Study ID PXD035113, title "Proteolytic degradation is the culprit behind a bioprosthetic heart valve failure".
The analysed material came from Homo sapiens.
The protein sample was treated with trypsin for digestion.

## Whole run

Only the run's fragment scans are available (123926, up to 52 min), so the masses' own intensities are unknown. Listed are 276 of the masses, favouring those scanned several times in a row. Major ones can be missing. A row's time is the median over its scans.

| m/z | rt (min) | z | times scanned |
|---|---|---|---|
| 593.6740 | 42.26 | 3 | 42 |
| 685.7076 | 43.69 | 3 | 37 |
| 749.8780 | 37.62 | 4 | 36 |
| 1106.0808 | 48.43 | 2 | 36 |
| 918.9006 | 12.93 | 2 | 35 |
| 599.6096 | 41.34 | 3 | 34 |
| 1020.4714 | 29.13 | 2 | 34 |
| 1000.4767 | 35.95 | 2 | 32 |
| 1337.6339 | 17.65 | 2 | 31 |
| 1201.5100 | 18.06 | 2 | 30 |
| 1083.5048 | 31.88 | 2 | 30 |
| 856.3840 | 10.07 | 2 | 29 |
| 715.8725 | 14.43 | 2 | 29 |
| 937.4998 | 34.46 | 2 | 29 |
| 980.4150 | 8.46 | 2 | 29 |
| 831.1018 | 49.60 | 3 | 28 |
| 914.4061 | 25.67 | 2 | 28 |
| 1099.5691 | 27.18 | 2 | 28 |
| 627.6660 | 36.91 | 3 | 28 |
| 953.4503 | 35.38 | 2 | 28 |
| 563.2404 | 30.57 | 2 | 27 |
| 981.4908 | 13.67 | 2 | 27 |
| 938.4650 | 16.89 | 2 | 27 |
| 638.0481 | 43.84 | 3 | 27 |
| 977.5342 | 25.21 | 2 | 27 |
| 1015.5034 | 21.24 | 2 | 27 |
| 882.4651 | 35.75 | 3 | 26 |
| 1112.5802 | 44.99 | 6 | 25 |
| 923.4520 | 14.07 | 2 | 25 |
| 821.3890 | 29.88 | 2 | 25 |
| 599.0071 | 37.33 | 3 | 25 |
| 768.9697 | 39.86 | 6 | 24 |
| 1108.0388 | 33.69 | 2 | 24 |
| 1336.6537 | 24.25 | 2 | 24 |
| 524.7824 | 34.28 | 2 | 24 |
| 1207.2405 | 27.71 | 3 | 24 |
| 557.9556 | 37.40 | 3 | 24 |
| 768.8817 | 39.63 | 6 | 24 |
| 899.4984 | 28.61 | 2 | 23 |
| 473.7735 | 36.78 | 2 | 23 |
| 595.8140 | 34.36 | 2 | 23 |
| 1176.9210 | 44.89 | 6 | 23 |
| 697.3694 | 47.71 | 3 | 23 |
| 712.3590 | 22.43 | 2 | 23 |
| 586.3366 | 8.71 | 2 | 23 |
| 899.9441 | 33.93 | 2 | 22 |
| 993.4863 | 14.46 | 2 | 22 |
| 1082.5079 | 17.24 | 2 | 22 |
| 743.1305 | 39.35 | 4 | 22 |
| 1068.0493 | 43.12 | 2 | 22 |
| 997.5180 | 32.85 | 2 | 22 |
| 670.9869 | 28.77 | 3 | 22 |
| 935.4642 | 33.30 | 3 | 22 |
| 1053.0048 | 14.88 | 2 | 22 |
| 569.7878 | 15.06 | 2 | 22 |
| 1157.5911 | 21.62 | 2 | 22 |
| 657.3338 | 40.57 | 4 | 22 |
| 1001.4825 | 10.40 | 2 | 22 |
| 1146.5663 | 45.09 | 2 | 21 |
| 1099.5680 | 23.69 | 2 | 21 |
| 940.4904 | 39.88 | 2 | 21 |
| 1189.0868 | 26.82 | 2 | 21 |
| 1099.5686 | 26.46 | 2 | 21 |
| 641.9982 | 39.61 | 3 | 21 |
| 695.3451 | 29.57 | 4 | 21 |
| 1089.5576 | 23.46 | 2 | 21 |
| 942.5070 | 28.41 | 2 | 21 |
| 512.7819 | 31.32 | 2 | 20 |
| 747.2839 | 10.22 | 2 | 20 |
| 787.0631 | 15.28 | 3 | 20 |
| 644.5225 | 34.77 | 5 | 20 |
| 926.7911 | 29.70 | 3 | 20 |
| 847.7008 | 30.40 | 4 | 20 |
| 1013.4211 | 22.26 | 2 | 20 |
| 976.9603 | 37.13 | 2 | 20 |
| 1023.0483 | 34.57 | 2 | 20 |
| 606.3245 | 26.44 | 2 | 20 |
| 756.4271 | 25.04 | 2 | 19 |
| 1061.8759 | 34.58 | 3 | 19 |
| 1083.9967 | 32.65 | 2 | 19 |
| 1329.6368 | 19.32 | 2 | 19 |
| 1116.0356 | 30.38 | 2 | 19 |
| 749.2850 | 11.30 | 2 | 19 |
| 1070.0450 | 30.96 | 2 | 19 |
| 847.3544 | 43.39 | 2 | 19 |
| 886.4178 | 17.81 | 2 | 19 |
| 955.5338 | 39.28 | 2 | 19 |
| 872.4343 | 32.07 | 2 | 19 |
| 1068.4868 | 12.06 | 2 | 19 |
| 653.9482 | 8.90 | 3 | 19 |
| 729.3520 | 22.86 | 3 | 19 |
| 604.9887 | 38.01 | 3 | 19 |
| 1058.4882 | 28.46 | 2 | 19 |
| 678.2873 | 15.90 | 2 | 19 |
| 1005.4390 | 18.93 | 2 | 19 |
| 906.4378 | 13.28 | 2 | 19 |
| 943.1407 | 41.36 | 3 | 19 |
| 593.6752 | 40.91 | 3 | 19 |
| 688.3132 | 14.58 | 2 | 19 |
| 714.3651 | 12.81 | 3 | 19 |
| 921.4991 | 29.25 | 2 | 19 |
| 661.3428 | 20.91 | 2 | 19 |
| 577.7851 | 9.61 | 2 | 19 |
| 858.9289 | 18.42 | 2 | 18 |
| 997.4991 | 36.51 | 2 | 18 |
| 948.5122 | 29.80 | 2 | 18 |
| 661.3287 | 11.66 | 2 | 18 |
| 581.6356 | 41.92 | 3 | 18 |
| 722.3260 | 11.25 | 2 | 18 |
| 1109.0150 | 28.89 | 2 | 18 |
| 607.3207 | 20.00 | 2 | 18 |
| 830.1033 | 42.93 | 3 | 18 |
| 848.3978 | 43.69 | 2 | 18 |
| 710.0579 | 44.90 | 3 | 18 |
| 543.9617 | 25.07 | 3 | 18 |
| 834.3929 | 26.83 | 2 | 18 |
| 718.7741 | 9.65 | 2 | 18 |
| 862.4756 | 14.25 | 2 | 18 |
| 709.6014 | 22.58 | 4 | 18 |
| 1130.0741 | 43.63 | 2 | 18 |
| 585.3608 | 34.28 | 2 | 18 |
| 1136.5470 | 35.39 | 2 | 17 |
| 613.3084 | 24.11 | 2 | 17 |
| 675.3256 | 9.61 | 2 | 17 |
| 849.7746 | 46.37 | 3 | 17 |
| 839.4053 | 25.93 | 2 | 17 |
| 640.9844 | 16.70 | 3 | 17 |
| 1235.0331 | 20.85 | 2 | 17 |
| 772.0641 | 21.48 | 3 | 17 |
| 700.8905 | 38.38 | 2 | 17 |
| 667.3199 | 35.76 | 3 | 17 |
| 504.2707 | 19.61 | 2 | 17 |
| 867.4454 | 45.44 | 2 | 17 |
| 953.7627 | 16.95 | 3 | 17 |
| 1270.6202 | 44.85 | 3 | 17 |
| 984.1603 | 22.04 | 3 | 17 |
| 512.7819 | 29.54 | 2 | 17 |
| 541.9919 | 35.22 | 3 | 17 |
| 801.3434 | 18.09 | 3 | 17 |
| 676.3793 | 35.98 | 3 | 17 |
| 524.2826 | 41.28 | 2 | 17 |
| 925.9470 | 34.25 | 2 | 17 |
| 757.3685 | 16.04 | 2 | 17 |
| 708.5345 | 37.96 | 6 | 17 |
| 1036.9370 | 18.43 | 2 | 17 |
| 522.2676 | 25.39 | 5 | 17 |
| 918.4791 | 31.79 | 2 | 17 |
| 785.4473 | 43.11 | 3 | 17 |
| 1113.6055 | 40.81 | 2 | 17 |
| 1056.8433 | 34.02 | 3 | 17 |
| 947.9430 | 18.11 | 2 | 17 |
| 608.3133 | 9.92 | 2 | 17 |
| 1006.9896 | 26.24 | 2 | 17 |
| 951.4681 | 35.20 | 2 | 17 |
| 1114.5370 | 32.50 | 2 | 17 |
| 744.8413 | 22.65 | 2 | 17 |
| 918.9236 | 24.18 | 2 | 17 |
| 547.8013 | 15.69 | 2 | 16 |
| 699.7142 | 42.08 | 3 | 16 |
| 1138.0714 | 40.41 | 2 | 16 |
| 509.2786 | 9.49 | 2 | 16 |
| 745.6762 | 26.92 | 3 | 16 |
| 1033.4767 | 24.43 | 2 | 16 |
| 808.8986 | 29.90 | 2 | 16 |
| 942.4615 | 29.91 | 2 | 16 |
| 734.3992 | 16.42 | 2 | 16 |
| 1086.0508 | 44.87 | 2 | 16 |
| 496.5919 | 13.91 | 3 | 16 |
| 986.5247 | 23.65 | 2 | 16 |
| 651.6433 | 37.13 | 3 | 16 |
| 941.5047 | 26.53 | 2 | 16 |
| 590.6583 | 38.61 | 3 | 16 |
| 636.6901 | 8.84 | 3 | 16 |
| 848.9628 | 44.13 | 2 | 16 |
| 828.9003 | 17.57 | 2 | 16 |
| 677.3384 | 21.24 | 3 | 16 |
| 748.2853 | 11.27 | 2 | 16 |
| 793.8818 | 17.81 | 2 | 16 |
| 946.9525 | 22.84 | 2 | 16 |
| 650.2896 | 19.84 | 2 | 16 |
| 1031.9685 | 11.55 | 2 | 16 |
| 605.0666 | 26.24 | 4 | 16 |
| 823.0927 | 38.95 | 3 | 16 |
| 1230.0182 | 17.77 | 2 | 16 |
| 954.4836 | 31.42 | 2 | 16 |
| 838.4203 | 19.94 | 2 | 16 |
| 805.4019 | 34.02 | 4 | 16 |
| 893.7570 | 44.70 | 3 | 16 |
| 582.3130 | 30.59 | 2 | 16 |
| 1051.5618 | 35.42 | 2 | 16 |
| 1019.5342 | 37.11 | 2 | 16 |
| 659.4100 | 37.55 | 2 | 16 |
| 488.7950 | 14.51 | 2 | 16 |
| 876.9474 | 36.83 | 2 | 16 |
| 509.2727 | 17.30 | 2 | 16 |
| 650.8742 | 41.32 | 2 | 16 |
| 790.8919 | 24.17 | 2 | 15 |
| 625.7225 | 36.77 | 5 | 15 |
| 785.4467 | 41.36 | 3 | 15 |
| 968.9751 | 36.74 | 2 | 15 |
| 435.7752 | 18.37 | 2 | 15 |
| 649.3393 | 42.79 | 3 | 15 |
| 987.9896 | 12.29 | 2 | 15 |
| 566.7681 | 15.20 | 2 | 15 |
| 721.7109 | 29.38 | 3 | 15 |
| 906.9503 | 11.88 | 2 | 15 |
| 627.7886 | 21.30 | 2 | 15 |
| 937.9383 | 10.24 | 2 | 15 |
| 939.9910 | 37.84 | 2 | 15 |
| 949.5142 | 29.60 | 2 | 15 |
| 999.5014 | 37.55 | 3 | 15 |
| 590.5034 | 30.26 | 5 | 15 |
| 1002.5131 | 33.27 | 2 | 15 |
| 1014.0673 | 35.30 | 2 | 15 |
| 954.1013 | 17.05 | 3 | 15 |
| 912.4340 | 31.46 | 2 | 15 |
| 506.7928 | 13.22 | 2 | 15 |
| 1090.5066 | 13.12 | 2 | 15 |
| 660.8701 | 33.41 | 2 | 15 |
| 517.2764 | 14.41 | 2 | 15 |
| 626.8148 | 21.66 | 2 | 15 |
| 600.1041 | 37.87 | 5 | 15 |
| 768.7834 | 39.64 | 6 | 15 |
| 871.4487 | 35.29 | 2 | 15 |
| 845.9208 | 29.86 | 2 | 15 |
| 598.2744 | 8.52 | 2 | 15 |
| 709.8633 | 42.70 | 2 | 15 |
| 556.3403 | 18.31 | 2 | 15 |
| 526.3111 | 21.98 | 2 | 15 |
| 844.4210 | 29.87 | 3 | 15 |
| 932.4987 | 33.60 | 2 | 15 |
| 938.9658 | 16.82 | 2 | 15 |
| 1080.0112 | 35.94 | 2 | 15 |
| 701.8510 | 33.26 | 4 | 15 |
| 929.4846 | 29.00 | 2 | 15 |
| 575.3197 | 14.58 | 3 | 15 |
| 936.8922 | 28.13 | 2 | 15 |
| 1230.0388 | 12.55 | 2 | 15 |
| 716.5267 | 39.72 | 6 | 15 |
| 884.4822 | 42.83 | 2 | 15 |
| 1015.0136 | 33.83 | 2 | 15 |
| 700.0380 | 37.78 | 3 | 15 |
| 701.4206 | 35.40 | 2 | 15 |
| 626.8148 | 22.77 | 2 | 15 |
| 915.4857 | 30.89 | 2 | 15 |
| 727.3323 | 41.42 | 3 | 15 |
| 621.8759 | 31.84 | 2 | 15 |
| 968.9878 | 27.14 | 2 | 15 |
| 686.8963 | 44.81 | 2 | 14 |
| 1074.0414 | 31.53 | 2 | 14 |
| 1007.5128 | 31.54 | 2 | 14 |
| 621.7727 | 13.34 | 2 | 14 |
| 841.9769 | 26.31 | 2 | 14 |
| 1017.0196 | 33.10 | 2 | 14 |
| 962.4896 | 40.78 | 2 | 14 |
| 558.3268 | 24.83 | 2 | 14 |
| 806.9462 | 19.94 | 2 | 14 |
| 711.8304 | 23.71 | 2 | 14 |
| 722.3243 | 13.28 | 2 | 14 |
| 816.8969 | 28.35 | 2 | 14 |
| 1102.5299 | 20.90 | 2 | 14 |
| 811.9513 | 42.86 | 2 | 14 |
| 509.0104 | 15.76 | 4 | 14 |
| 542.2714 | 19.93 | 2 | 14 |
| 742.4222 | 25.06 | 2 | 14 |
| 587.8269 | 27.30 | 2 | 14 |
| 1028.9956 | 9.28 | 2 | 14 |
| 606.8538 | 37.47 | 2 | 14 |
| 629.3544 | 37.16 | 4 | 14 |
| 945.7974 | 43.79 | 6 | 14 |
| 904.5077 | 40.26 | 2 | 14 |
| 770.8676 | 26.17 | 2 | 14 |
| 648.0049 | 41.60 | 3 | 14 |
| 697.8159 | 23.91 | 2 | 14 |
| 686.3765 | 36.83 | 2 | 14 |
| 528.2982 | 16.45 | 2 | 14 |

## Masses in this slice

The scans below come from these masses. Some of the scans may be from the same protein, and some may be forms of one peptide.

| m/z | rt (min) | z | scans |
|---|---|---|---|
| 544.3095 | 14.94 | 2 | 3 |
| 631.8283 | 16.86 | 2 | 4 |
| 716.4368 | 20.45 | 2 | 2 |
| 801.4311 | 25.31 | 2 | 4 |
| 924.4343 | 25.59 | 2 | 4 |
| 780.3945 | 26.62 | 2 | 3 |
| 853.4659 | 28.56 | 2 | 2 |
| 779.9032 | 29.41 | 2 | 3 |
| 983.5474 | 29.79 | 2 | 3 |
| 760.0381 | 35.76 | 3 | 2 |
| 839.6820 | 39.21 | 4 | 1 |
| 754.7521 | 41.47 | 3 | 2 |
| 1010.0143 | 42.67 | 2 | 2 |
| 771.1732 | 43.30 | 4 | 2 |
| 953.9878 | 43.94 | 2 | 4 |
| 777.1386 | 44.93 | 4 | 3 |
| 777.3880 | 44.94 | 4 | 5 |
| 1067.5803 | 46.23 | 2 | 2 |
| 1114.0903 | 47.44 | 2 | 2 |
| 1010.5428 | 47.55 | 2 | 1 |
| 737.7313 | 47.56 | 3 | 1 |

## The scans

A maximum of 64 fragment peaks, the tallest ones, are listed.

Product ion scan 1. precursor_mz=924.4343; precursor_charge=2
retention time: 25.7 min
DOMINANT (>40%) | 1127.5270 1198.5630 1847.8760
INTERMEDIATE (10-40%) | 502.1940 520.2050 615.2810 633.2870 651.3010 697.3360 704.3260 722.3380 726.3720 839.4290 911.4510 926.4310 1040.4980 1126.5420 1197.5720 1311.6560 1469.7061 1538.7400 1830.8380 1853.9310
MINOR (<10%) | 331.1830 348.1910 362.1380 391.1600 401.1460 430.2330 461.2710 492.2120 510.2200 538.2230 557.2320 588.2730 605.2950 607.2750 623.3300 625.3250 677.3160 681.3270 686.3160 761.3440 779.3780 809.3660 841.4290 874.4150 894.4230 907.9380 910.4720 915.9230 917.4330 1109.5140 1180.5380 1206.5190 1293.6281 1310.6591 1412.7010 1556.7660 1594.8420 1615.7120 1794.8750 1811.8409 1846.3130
Identified fragments:
348.19	y3+
461.27	y4+
839.43	y7+
910.47	y8+
1126.54	y10+
1197.57	y11+
1310.66	y12+
538.22	b5+
651.30	b6+
722.34	b7+
809.37	b8+
1109.51	y10-NH3+
1180.54	y11-NH3+
1293.63	y12-NH3+
1538.74	y15-NH3+
362.14	b3-H2O+
520.21	b5-H2O+
633.29	b6-H2O+
704.33	b7-H2O+
1206.52	b12-H2O+
510.22	a5+
915.92	p-NH3++
1847.88	p+
Proposed sequence: EYSGTIASEANTYLNSK 0.99
From: Apolipoprotein B-100 (APOB, P04114)

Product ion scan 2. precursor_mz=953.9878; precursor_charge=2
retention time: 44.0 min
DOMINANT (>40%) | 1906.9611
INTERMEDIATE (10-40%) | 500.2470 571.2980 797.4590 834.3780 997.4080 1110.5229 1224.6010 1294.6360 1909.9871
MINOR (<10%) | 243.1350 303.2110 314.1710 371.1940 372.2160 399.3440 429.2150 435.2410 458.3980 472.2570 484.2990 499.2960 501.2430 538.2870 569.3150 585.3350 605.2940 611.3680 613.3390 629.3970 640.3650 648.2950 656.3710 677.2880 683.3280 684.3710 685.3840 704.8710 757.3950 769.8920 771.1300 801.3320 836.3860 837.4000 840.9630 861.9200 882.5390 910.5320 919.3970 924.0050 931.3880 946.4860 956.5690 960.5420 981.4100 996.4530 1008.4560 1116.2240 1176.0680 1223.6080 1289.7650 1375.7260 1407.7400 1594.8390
Identified fragments:
303.21	y2+
648.30	y5+
834.38	y6+
1110.52	y8+
1223.61	y9+
1294.64	y10+
1407.74	y11+
861.92	y13++
314.17	b3+
500.25	b4+
613.34	b5+
684.37	b6+
797.46	b7+
910.53	b8+
472.26	a4+
882.54	a8+
1906.96	p+
429.22	int. LEW
Proposed sequence: ALEWLALIYWDDDKR 0.99
From: Immunoglobulin heavy variable 2-5 (IGHV2-5, P01817)

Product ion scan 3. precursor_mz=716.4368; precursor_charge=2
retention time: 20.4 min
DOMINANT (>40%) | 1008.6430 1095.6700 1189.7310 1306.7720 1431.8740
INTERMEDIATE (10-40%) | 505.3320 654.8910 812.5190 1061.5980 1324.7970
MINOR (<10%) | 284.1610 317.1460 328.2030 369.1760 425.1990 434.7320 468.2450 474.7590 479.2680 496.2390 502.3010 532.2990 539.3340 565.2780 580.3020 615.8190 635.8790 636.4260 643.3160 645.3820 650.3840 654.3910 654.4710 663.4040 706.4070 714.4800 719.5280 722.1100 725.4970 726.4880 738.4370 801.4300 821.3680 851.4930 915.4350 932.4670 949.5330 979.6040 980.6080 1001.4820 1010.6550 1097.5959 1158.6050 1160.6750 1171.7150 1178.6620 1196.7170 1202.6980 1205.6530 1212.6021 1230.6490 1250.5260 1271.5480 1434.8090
Identified fragments:
502.30	y5+
738.44	y7+
851.49	y8+
979.60	y9+
1189.73	y11+
1431.87	p+
Proposed sequence: LEPLKLHVAGNLK 0.90
From: Apolipoprotein B-100 (APOB, P04114)

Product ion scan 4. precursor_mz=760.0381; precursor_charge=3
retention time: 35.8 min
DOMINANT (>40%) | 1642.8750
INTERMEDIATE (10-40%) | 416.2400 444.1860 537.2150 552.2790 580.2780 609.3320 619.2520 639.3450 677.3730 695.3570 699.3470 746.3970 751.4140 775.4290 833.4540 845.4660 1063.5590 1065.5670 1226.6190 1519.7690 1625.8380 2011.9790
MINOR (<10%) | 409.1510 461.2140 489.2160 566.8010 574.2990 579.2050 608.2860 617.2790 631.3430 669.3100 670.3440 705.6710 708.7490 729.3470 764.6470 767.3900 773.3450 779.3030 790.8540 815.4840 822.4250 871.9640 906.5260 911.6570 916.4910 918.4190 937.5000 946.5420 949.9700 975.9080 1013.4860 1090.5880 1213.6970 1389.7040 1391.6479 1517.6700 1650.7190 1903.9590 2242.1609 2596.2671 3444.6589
Identified fragments:
609.33	y5+
746.40	y6+
845.47	y7+
916.49	y8+
1063.56	y9+
1226.62	y10+
1389.70	y11+
695.36	y11++
409.15	b3+
537.22	b4+
1625.84	y14-NH3+
2011.98	y17-H2O+
619.25	b5-NH3+
580.28	int. PGVYY
Proposed sequence: FTC(cam)QVPGVYYFAVHATVYR 0.90
From: Complement C1q tumor necrosis factor-related protein 5 (C1QTNF5, Q9BXJ0)

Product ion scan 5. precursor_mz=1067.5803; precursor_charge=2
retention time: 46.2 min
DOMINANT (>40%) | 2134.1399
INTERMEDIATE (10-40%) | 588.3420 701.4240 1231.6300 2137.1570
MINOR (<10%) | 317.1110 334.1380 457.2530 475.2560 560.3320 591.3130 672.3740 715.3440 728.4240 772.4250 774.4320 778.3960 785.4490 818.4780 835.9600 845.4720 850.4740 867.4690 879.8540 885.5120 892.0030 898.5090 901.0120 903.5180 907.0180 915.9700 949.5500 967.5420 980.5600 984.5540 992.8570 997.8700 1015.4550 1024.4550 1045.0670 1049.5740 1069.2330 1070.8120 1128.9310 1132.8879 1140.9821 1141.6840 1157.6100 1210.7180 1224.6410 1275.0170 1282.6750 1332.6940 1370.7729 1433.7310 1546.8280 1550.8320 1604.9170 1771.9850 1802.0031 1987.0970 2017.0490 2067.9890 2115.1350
Identified fragments:
334.14	y2+
1231.63	y10+
1332.69	y11+
1433.73	y12+
1546.83	y13+
475.26	b4+
588.34	b5+
701.42	b6+
903.52	b8+
1210.72	b11+
901.01	b16++
1987.10	b17+
457.25	b4-H2O+
885.51	b8-H2O+
835.96	b15-NH3++
892.00	b16-H2O++
2134.14	p+
Proposed sequence: LPYTIITTPPLKDFSLWE 0.90
From: Apolipoprotein B-100 (APOB, P04114)

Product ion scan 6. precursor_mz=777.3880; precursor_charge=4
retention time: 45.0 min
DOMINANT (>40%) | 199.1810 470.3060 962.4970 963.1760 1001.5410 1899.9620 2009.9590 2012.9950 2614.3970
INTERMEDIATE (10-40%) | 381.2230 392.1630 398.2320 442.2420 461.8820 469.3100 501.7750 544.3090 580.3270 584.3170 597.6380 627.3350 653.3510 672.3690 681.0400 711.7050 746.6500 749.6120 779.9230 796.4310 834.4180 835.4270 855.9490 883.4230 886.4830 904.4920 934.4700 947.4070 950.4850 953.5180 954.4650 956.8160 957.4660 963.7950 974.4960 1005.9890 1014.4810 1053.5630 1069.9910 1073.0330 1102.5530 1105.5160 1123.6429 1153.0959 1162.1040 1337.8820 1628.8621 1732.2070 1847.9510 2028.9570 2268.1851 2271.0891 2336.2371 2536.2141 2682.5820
Identified fragments: no assignments
Proposed sequence: not identified

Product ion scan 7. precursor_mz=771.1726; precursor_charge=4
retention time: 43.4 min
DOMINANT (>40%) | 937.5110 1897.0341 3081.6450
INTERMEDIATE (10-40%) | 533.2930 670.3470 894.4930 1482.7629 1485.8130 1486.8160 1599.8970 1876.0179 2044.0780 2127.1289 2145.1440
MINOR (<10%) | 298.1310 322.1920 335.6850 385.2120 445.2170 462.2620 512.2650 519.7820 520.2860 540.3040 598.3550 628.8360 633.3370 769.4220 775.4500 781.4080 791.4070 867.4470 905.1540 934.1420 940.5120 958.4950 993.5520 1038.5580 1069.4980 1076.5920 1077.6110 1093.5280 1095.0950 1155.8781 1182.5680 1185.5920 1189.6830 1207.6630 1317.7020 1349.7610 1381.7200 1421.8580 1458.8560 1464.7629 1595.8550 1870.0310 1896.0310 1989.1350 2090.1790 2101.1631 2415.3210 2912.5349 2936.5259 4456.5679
Identified fragments:
1897.03	y16+
2044.08	y17+
2101.16	y18+
2415.32	y21+
520.29	b5+
1038.56	b10+
519.78	b10++
940.51	y16-NH3++
3081.65	p+
Proposed sequence: TPALHFKSVGFHLPSREFQVPTFTIPK 0.60
From: Apolipoprotein B-100 (APOB, P04114), if the peptide is right

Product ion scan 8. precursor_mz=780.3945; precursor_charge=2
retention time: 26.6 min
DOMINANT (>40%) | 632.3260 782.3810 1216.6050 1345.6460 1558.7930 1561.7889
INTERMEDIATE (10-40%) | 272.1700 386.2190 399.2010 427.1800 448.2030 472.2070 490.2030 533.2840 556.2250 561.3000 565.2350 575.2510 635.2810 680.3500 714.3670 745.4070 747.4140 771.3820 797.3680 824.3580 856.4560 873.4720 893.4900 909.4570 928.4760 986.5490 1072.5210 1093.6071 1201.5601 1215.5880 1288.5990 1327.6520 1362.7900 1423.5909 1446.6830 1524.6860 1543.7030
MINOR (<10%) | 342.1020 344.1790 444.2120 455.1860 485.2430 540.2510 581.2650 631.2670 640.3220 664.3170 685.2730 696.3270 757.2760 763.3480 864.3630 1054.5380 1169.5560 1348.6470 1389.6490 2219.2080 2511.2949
Identified fragments:
448.20	y4+
632.33	y6+
745.41	y7+
873.47	y8+
986.55	y9+
1216.61	y11+
1345.65	y12+
1446.68	y13+
344.18	b3+
1327.65	y12-H2O+
664.32	y12-H2O++
556.23	b5-H2O+
797.37	b7-H2O+
771.38	p-H2O++
Proposed sequence: ITEN(deam)DIQIALDDAK 0.98
From: Apolipoprotein B-100 (APOB, P04114)

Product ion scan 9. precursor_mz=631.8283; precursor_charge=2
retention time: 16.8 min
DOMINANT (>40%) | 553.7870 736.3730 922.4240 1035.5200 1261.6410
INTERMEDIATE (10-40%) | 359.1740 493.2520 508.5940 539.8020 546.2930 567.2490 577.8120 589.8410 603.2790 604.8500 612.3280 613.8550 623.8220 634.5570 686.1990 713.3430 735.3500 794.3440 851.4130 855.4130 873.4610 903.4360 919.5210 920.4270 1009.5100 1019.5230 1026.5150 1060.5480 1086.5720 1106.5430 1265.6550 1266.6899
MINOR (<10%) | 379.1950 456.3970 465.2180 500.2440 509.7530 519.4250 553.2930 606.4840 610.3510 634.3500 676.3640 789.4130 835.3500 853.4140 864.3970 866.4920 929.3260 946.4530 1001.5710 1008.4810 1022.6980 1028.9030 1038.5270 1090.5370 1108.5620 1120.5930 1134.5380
Identified fragments:
736.37	y6+
851.41	y7+
922.42	y8+
1035.52	y9+
1106.54	y10+
553.79	y10++
509.75	y9-NH3++
Proposed sequence: GVALADFNRDGK 0.90
From: Cartilage acidic protein 1 (CRTAC1, Q9NQ79)

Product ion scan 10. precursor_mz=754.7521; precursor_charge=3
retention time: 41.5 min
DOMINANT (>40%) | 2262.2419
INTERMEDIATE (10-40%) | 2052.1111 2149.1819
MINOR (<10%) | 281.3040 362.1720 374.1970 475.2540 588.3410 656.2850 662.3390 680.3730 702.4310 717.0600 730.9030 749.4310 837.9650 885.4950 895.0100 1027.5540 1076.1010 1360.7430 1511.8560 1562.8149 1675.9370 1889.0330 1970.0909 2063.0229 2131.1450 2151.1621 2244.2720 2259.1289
Identified fragments:
662.34	y5+
680.37	y11++
730.90	y12++
837.97	y14++
1889.03	y16+
2052.11	y17+
2149.18	y18+
717.06	y18+++
475.25	b4+
588.34	b5+
2131.15	y18-H2O+
885.50	b8-H2O+
1970.09	b17-NH3+
2262.24	p+
362.17	int. PYT
Proposed sequence: LPYTIITTPPLKDFSLWEK 0.90
From: Apolipoprotein B-100 (APOB, P04114)

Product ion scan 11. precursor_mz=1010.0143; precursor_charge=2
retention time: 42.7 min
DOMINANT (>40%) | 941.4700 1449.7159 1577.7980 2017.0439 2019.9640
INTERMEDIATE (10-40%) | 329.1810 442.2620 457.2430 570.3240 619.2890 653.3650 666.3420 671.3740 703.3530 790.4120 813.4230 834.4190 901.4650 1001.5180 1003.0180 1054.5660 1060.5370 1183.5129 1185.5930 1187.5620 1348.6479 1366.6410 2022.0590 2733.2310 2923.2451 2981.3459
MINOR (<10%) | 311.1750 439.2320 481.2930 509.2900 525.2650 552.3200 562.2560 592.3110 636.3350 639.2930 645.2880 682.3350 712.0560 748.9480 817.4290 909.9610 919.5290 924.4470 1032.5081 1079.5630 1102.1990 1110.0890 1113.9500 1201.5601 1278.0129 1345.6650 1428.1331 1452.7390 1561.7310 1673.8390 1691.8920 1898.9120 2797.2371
Identified fragments:
666.34	y5+
813.42	y6+
941.47	y7+
1054.57	y8+
1185.59	y9+
1348.65	y10+
1449.72	y11+
1577.80	y12+
909.96	y14++
329.18	b3+
442.26	b4+
570.32	b5+
671.37	b6+
834.42	b7+
924.45	y7-NH3+
1673.84	y13-NH3+
311.18	b3-H2O+
552.32	b5-H2O+
653.37	b6-H2O+
1060.54	b9-H2O+
1001.52	p-NH3++
457.24	int. SQLQ
Proposed sequence: LSQLQTYMIQFDQYIK 0.99
From: Apolipoprotein B-100 (APOB, P04114)

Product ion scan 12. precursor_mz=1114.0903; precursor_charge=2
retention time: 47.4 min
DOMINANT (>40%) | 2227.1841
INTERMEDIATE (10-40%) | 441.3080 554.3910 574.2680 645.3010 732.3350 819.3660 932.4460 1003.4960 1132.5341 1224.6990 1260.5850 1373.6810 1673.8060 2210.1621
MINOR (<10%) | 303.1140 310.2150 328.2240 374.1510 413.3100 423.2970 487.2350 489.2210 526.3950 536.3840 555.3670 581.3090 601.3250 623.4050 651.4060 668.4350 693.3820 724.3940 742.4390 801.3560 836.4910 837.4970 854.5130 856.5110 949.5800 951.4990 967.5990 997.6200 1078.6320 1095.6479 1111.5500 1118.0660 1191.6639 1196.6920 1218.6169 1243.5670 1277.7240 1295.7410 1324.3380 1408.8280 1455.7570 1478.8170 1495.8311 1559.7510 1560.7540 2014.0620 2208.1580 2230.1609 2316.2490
Identified fragments:
303.11	y2+
374.15	y3+
487.24	y4+
574.27	y5+
645.30	y6+
732.34	y7+
819.37	y8+
932.45	y9+
1003.50	y10+
1132.53	y11+
1260.59	y12+
1373.68	y13+
1559.75	y14+
1673.81	y15+
328.22	b3+
441.31	b4+
554.39	b5+
668.44	b6+
854.51	b7+
967.60	b8+
1095.65	b9+
1224.70	b10+
1295.74	b11+
1408.83	b12+
1495.83	b13+
581.31	y6-CH4SO+
801.36	y8-H2O+
1243.57	y12-NH3+
310.22	b3-H2O+
423.30	b4-H2O+
536.38	b5-H2O+
651.41	b6-NH3+
836.49	b7-H2O+
837.50	b7-NH3+
949.58	b8-H2O+
1078.63	b9-NH3+
1277.72	b11-H2O+
1478.82	b13-NH3+
413.31	a4+
526.40	a5+
2227.18	p+
1560.75	y14+ 13C
Proposed sequence: ITLIINWLQEALSSASLAHM(ox) 0.95
From: Apolipoprotein B-100 (APOB, P04114)

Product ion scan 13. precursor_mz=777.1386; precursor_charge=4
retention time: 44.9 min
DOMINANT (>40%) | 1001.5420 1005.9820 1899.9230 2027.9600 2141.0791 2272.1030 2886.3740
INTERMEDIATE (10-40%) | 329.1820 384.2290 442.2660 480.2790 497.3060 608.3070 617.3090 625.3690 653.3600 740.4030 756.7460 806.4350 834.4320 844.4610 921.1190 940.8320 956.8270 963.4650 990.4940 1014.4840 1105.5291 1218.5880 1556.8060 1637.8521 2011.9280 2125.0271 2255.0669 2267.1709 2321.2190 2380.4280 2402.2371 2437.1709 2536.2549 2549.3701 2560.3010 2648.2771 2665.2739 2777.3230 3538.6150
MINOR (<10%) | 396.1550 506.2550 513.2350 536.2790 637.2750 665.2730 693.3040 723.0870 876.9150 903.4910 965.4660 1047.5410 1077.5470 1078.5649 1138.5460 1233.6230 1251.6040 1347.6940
Compared with scan 11, the neutral mass is about 1086.51 Da heavier. Recurring here: that scan's b3+, b4+ and b7+. Moved by the same mass: scan 11's y6+ to 1899.92 (y15+ here), y7+ to 2027.96 (y16+ here), y8+ to 2141.08 (y17+ here), y9+ to 2272.10 (y18+ here), y11+ to 2536.25 (y20+ here).
Identified fragments:
625.37	y5+
740.40	y6+
990.49	y8+
1105.53	y9+
1233.62	y10+
617.31	y10++
876.92	y14++
1899.92	y15+
2027.96	y16+
1014.48	y16++
2141.08	y17+
2272.10	y18+
2536.25	y20+
2777.32	y22+
329.18	b3+
442.27	b4+
834.43	b7+
965.47	b8+
1078.56	b9+
608.31	y10-H2O++
1005.98	y16-NH3++
2255.07	y18-NH3+
653.36	b6-H2O+
Proposed sequence: LSQLQTYMIQFDQYIKDSYDLHDLK 0.99
From: Apolipoprotein B-100 (APOB, P04114)

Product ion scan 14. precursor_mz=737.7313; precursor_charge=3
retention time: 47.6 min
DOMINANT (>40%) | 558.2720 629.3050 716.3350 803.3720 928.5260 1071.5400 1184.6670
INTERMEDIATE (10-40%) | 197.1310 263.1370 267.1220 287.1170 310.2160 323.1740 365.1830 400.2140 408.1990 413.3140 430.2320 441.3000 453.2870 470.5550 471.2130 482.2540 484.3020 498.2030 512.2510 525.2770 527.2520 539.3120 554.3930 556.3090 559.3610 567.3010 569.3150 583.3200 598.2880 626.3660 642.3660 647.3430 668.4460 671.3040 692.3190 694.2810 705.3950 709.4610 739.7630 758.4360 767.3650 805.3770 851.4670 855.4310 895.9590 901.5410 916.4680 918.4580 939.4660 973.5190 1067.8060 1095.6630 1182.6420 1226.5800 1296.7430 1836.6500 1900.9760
Compared with scan 12, the neutral mass is about 15.99 Da lighter. Shared peaks include scan 12's b4+, b5+, b6+ and b9+. Shifted by that mass: that scan's y2+ to 287.12, y5+ to 558.27, y6+ to 629.31, y7+ to 716.34, y8+ to 803.37.
Identified fragments:
287.12	y2+
558.27	y5+
629.31	y6+
716.34	y7+
803.37	y8+
916.47	y9+
441.30	b4+
554.39	b5+
668.45	b6+
1095.66	b9+
1226.58	y12-H2O+
197.13	b2-H2O+
310.22	b3-H2O+
413.31	a4+
Proposed sequence: ITLIINWLQEALSSASLAHM 0.99
From: Apolipoprotein B-100 (APOB, P04114)

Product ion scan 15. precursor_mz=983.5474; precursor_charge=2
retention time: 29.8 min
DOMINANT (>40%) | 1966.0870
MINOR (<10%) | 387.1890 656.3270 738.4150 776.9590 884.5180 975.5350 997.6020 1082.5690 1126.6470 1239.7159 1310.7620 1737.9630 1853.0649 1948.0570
Identified fragments:
884.52	y8+
997.60	y9+
1126.65	y10+
1239.72	y11+
1310.76	y12+
1737.96	y16+
656.33	b6+
1082.57	b10+
1966.09	p+
Proposed sequence: LN(deam)GEIQALELPQKAEALK 0.85
From: Apolipoprotein B-100 (APOB, P04114)

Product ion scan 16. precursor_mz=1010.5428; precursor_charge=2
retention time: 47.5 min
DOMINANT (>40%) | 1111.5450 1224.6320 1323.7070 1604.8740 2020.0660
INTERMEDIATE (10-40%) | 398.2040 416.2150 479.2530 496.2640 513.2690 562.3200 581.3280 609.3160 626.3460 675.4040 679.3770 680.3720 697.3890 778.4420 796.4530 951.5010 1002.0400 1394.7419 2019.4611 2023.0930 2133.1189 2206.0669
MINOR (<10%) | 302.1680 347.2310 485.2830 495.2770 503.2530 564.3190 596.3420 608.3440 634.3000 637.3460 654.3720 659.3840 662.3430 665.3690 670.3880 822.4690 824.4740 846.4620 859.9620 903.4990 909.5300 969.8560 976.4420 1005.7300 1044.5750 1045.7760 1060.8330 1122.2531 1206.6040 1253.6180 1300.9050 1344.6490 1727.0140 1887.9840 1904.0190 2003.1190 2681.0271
Identified fragments:
347.23	y3+
562.32	y5+
675.40	y6+
822.47	y7+
951.50	y8+
1111.55	y9+
1224.63	y10+
1323.71	y11+
662.34	y11++
1394.74	y12+
1604.87	y14+
859.96	y15++
302.17	b3+
416.22	b4+
513.27	b5+
626.35	b6+
697.39	b7+
796.45	b8+
909.53	b9+
1206.60	y10-H2O+
398.20	b4-H2O+
608.34	b6-H2O+
609.32	b6-NH3+
679.38	b7-H2O+
680.37	b7-NH3+
778.44	b8-H2O+
1002.04	p-NH3++
Proposed sequence: SITNPLAVLC(cam)EFISQSIK 0.99
From: Apolipoprotein B-100 (APOB, P04114)

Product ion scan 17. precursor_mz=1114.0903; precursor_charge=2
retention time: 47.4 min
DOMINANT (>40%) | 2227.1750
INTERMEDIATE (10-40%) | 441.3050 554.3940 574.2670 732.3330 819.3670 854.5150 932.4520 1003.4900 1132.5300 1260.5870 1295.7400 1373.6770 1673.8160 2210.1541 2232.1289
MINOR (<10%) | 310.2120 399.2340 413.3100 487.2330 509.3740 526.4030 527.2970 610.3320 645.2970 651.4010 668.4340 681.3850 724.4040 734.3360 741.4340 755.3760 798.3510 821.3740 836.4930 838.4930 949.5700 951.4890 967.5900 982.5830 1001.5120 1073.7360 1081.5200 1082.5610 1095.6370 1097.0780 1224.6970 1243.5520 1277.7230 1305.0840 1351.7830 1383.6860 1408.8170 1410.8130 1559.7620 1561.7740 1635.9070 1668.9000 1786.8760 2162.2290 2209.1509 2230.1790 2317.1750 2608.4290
The same precursor as scan 12 and at about the same time. Shared peaks include scan 12's y8+, y9+, y10+, y11+, y12+, y13+, y14+ and y15+.
Identified fragments:
487.23	y4+
574.27	y5+
645.30	y6+
732.33	y7+
819.37	y8+
932.45	y9+
1003.49	y10+
1132.53	y11+
1260.59	y12+
1373.68	y13+
1559.76	y14+
1673.82	y15+
1786.88	y16+
441.31	b4+
554.39	b5+
668.43	b6+
854.52	b7+
967.59	b8+
1224.70	b10+
1295.74	b11+
1408.82	b12+
1243.55	y12-NH3+
310.21	b3-H2O+
651.40	b6-NH3+
836.49	b7-H2O+
1277.72	b11-H2O+
1635.91	b15-H2O+
413.31	a4+
2227.18	p+
527.30	int. IINW
Proposed sequence: ITLIINWLQEALSSASLAHM(ox) 0.95 / ITLIINWLQEALSSASLAH(ox)M 0.05
From: Apolipoprotein B-100 (APOB, P04114)

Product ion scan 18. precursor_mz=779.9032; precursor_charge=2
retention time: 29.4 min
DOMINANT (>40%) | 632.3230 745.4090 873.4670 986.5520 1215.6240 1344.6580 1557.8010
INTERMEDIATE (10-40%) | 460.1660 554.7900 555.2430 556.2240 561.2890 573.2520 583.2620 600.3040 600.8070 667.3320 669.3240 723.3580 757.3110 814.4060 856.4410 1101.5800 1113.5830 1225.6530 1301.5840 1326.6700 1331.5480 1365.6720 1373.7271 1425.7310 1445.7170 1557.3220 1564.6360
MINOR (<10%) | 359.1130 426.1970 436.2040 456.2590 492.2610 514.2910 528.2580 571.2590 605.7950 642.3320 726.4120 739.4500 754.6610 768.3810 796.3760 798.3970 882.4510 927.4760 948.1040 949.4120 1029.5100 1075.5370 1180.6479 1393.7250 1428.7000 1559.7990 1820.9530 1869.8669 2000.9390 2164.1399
Relative to scan 8, the neutral mass is about 0.98 Da lighter. Recurring here: that scan's y6+, y7+, y8+ and y9+. Shifted by that mass: scan 8's y11+ to 1215.62, y12+ to 1344.66, y13+ to 1445.72.
Identified fragments:
561.29	y5+
632.32	y6+
745.41	y7+
873.47	y8+
986.55	y9+
1101.58	y10+
1215.62	y11+
1344.66	y12+
1445.72	y13+
723.36	y13++
573.25	b5+
927.48	b8+
856.44	y8-NH3+
1428.70	y13-NH3+
555.24	b5-H2O+
556.22	b5-NH3+
796.38	b7-H2O+
460.17	int. TEND
Proposed sequence: ITENDIQIALDDAK 0.99
From: Apolipoprotein B-100 (APOB, P04114)

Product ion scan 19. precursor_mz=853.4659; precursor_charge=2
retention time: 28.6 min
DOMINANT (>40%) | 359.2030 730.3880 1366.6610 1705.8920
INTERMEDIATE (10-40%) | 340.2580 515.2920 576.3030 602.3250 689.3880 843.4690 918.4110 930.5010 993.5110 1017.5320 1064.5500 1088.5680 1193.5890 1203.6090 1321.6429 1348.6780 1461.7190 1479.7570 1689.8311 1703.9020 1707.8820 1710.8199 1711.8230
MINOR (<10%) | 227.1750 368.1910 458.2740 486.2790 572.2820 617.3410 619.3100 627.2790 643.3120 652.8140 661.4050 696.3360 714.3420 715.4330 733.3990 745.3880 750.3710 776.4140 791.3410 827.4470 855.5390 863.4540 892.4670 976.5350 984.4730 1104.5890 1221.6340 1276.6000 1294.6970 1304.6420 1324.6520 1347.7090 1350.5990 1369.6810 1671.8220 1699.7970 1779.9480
Identified fragments:
359.20	y3+
458.27	y4+
515.29	y5+
602.33	y6+
730.39	y7+
843.47	y8+
1203.61	y12+
1366.66	y13+
1479.76	y14+
227.18	b2+
340.26	b3+
661.41	b6+
863.45	b8+
976.54	b9+
1104.59	b10+
1347.71	b13+
1461.72	y14-H2O+
Proposed sequence: LLIYSASN(deam)LQSGVPSR 0.80 / LLIYSAN(deam)SLQSGVPSR 0.05
From: Probable non-functional immunoglobulinn kappa variable 1-37 (IGKV1-37, A0A075B6S9), if the peptide is right

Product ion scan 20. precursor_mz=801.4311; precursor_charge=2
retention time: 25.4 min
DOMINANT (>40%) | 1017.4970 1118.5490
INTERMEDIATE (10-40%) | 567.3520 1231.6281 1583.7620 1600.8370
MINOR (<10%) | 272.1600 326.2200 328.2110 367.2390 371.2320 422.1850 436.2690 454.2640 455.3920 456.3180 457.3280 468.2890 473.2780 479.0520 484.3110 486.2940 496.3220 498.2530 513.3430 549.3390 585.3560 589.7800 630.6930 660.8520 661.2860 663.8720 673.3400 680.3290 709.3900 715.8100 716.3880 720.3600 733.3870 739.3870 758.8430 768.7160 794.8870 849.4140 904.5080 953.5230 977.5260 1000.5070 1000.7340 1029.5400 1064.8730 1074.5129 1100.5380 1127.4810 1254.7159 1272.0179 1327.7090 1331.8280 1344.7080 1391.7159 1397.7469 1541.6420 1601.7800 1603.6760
Identified fragments:
720.36	y6+
849.41	y7+
1017.50	y9+
1118.55	y10+
1231.63	y11+
1344.71	y12+
371.23	b4+
484.31	b5+
585.36	b6+
1100.54	y10-H2O+
1327.71	y12-NH3+
1397.75	y13-H2O+
567.35	b6-H2O+
456.32	a5+
272.16	int. SAL
Proposed sequence: VSALLTPAEQTGTWK 0.90
From: Apolipoprotein B-100 (APOB, P04114)

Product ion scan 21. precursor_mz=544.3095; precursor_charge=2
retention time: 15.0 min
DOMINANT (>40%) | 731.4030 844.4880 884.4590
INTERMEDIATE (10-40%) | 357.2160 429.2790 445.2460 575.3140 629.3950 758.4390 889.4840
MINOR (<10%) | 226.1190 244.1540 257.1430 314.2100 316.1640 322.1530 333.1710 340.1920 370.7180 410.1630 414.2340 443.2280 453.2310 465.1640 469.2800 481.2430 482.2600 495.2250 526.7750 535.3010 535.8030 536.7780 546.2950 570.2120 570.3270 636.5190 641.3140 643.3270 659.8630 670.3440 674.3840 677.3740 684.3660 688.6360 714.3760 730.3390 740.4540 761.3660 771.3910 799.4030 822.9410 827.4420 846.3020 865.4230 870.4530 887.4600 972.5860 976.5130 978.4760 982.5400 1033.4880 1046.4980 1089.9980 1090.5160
Identified fragments:
575.31	y5+
674.38	y6+
731.40	y7+
844.49	y8+
972.59	y9+
357.22	b3+
414.23	b4+
316.16	y3-NH3+
714.38	y7-NH3+
226.12	b2-H2O+
535.30	p-H2O++
Proposed sequence: DKIGVELTGR 0.99
From: Apolipoprotein B-100 (APOB, P04114)

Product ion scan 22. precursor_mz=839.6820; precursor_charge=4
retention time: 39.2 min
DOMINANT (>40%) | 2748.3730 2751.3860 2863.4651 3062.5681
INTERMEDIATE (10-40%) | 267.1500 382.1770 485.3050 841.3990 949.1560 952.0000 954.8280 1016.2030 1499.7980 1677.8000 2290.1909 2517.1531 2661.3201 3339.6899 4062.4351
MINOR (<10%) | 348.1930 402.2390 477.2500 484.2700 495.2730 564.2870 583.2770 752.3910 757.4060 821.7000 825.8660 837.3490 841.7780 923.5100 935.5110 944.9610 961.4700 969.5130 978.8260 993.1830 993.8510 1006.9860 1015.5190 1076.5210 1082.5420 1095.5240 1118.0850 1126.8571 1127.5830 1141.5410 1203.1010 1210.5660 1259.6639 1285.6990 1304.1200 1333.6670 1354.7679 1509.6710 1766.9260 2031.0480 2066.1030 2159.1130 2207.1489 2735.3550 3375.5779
Identified fragments:
969.51	y9+
1127.58	y11+
564.29	y11++
1766.93	y17+
2066.10	y20+
2290.19	y22+
2661.32	y26+
2748.37	y27+
382.18	b3+
752.39	b7+
477.25	b4-H2O+
267.15	a2+
348.19	int. FSL
Proposed sequence: FFSLLSGSLNSHGLELNADILGTDKINSGAHK 0.90
From: Apolipoprotein B-100 (APOB, P04114)

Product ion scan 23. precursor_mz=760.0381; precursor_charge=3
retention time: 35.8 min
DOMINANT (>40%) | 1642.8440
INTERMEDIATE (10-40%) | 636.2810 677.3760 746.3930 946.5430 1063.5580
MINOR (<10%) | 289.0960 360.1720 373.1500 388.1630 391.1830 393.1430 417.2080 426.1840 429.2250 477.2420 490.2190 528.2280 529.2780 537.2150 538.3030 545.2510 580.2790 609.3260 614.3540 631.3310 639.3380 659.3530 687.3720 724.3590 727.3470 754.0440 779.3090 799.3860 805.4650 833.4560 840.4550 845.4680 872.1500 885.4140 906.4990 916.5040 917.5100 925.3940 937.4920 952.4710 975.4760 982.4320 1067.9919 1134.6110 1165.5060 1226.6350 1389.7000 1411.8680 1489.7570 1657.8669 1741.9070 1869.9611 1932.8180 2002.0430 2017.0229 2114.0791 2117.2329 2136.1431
Same precursor as scan 4 and at about the same time. Shared peaks include that scan's b4+, y5+, y6+, y7+, y8+, y9+, y10+ and y11+.
Identified fragments:
538.30	y4+
609.33	y5+
746.39	y6+
845.47	y7+
916.50	y8+
1063.56	y9+
1226.64	y10+
1389.70	y11+
1642.84	y14+
1741.91	y15+
1869.96	y16+
537.22	b4+
636.28	b5+
754.04	p-H2O+++
289.10	int. C(cam)Q
388.16	int. C(cam)QV
580.28	int. PGVYY
727.35	int. PGVYYF
Proposed sequence: FTC(cam)QVPGVYYFAVHATVYR 0.90
From: Complement C1q tumor necrosis factor-related protein 5 (C1QTNF5, Q9BXJ0)

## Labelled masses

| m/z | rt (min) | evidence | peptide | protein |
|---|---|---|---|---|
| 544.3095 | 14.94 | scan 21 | DKIGVELTGR | APOB |
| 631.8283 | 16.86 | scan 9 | GVALADFNRDGK | CRTAC1 |
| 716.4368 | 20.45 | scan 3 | LEPLKLHVAGNLK | APOB |
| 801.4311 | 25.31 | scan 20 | VSALLTPAEQTGTWK | APOB |
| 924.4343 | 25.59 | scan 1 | EYSGTIASEANTYLNSK | APOB |
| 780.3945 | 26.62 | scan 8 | ITEN(deam)DIQIALDDAK | APOB |
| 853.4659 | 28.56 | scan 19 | LLIYSASN(deam)LQSGVPSR (uncertain) | IGKV1-37, if the peptide is right |
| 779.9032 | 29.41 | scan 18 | ITENDIQIALDDAK | APOB |
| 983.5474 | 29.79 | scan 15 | LN(deam)GEIQALELPQKAEALK | APOB |
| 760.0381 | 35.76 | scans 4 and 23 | FTC(cam)QVPGVYYFAVHATVYR | C1QTNF5 |
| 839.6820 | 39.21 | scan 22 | FFSLLSGSLNSHGLELNADILGTDKINSGAHK | APOB |
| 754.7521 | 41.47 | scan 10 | LPYTIITTPPLKDFSLWEK | APOB |
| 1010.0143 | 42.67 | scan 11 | LSQLQTYMIQFDQYIK | APOB |
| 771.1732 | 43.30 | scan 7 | TPALHFKSVGFHLPSREFQVPTFTIPK (uncertain) | APOB, if the peptide is right |
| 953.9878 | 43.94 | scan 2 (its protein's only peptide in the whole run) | ALEWLALIYWDDDKR | IGHV2-5 (rests on one peptide) |
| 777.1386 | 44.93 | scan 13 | LSQLQTYMIQFDQYIKDSYDLHDLK | APOB |
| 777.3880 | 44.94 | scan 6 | unknown | - |
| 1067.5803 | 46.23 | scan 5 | LPYTIITTPPLKDFSLWE | APOB |
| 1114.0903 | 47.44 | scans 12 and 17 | ITLIINWLQEALSSASLAHM(ox) | APOB |
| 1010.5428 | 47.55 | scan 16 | SITNPLAVLC(cam)EFISQSIK | APOB |
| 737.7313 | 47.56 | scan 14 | ITLIINWLQEALSSASLAHM | APOB |

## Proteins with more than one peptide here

- Scans 1, 3, 5, 8, 10, 11, 12, 13, 14, 15, 16, 17, 18, 20, 21 and 22: 13 peptides of Apolipoprotein B-100 (APOB, P04114). These scans cover residues 1611-1642, 1816-1828, 1968-1982, 2003-2012, 2151-2164, 2171-2195, 2450-2467, 2489-2508, 3137-3155, 3185-3202 and 3508-3524 of its 4563 residues. Scan 7 may belong here too.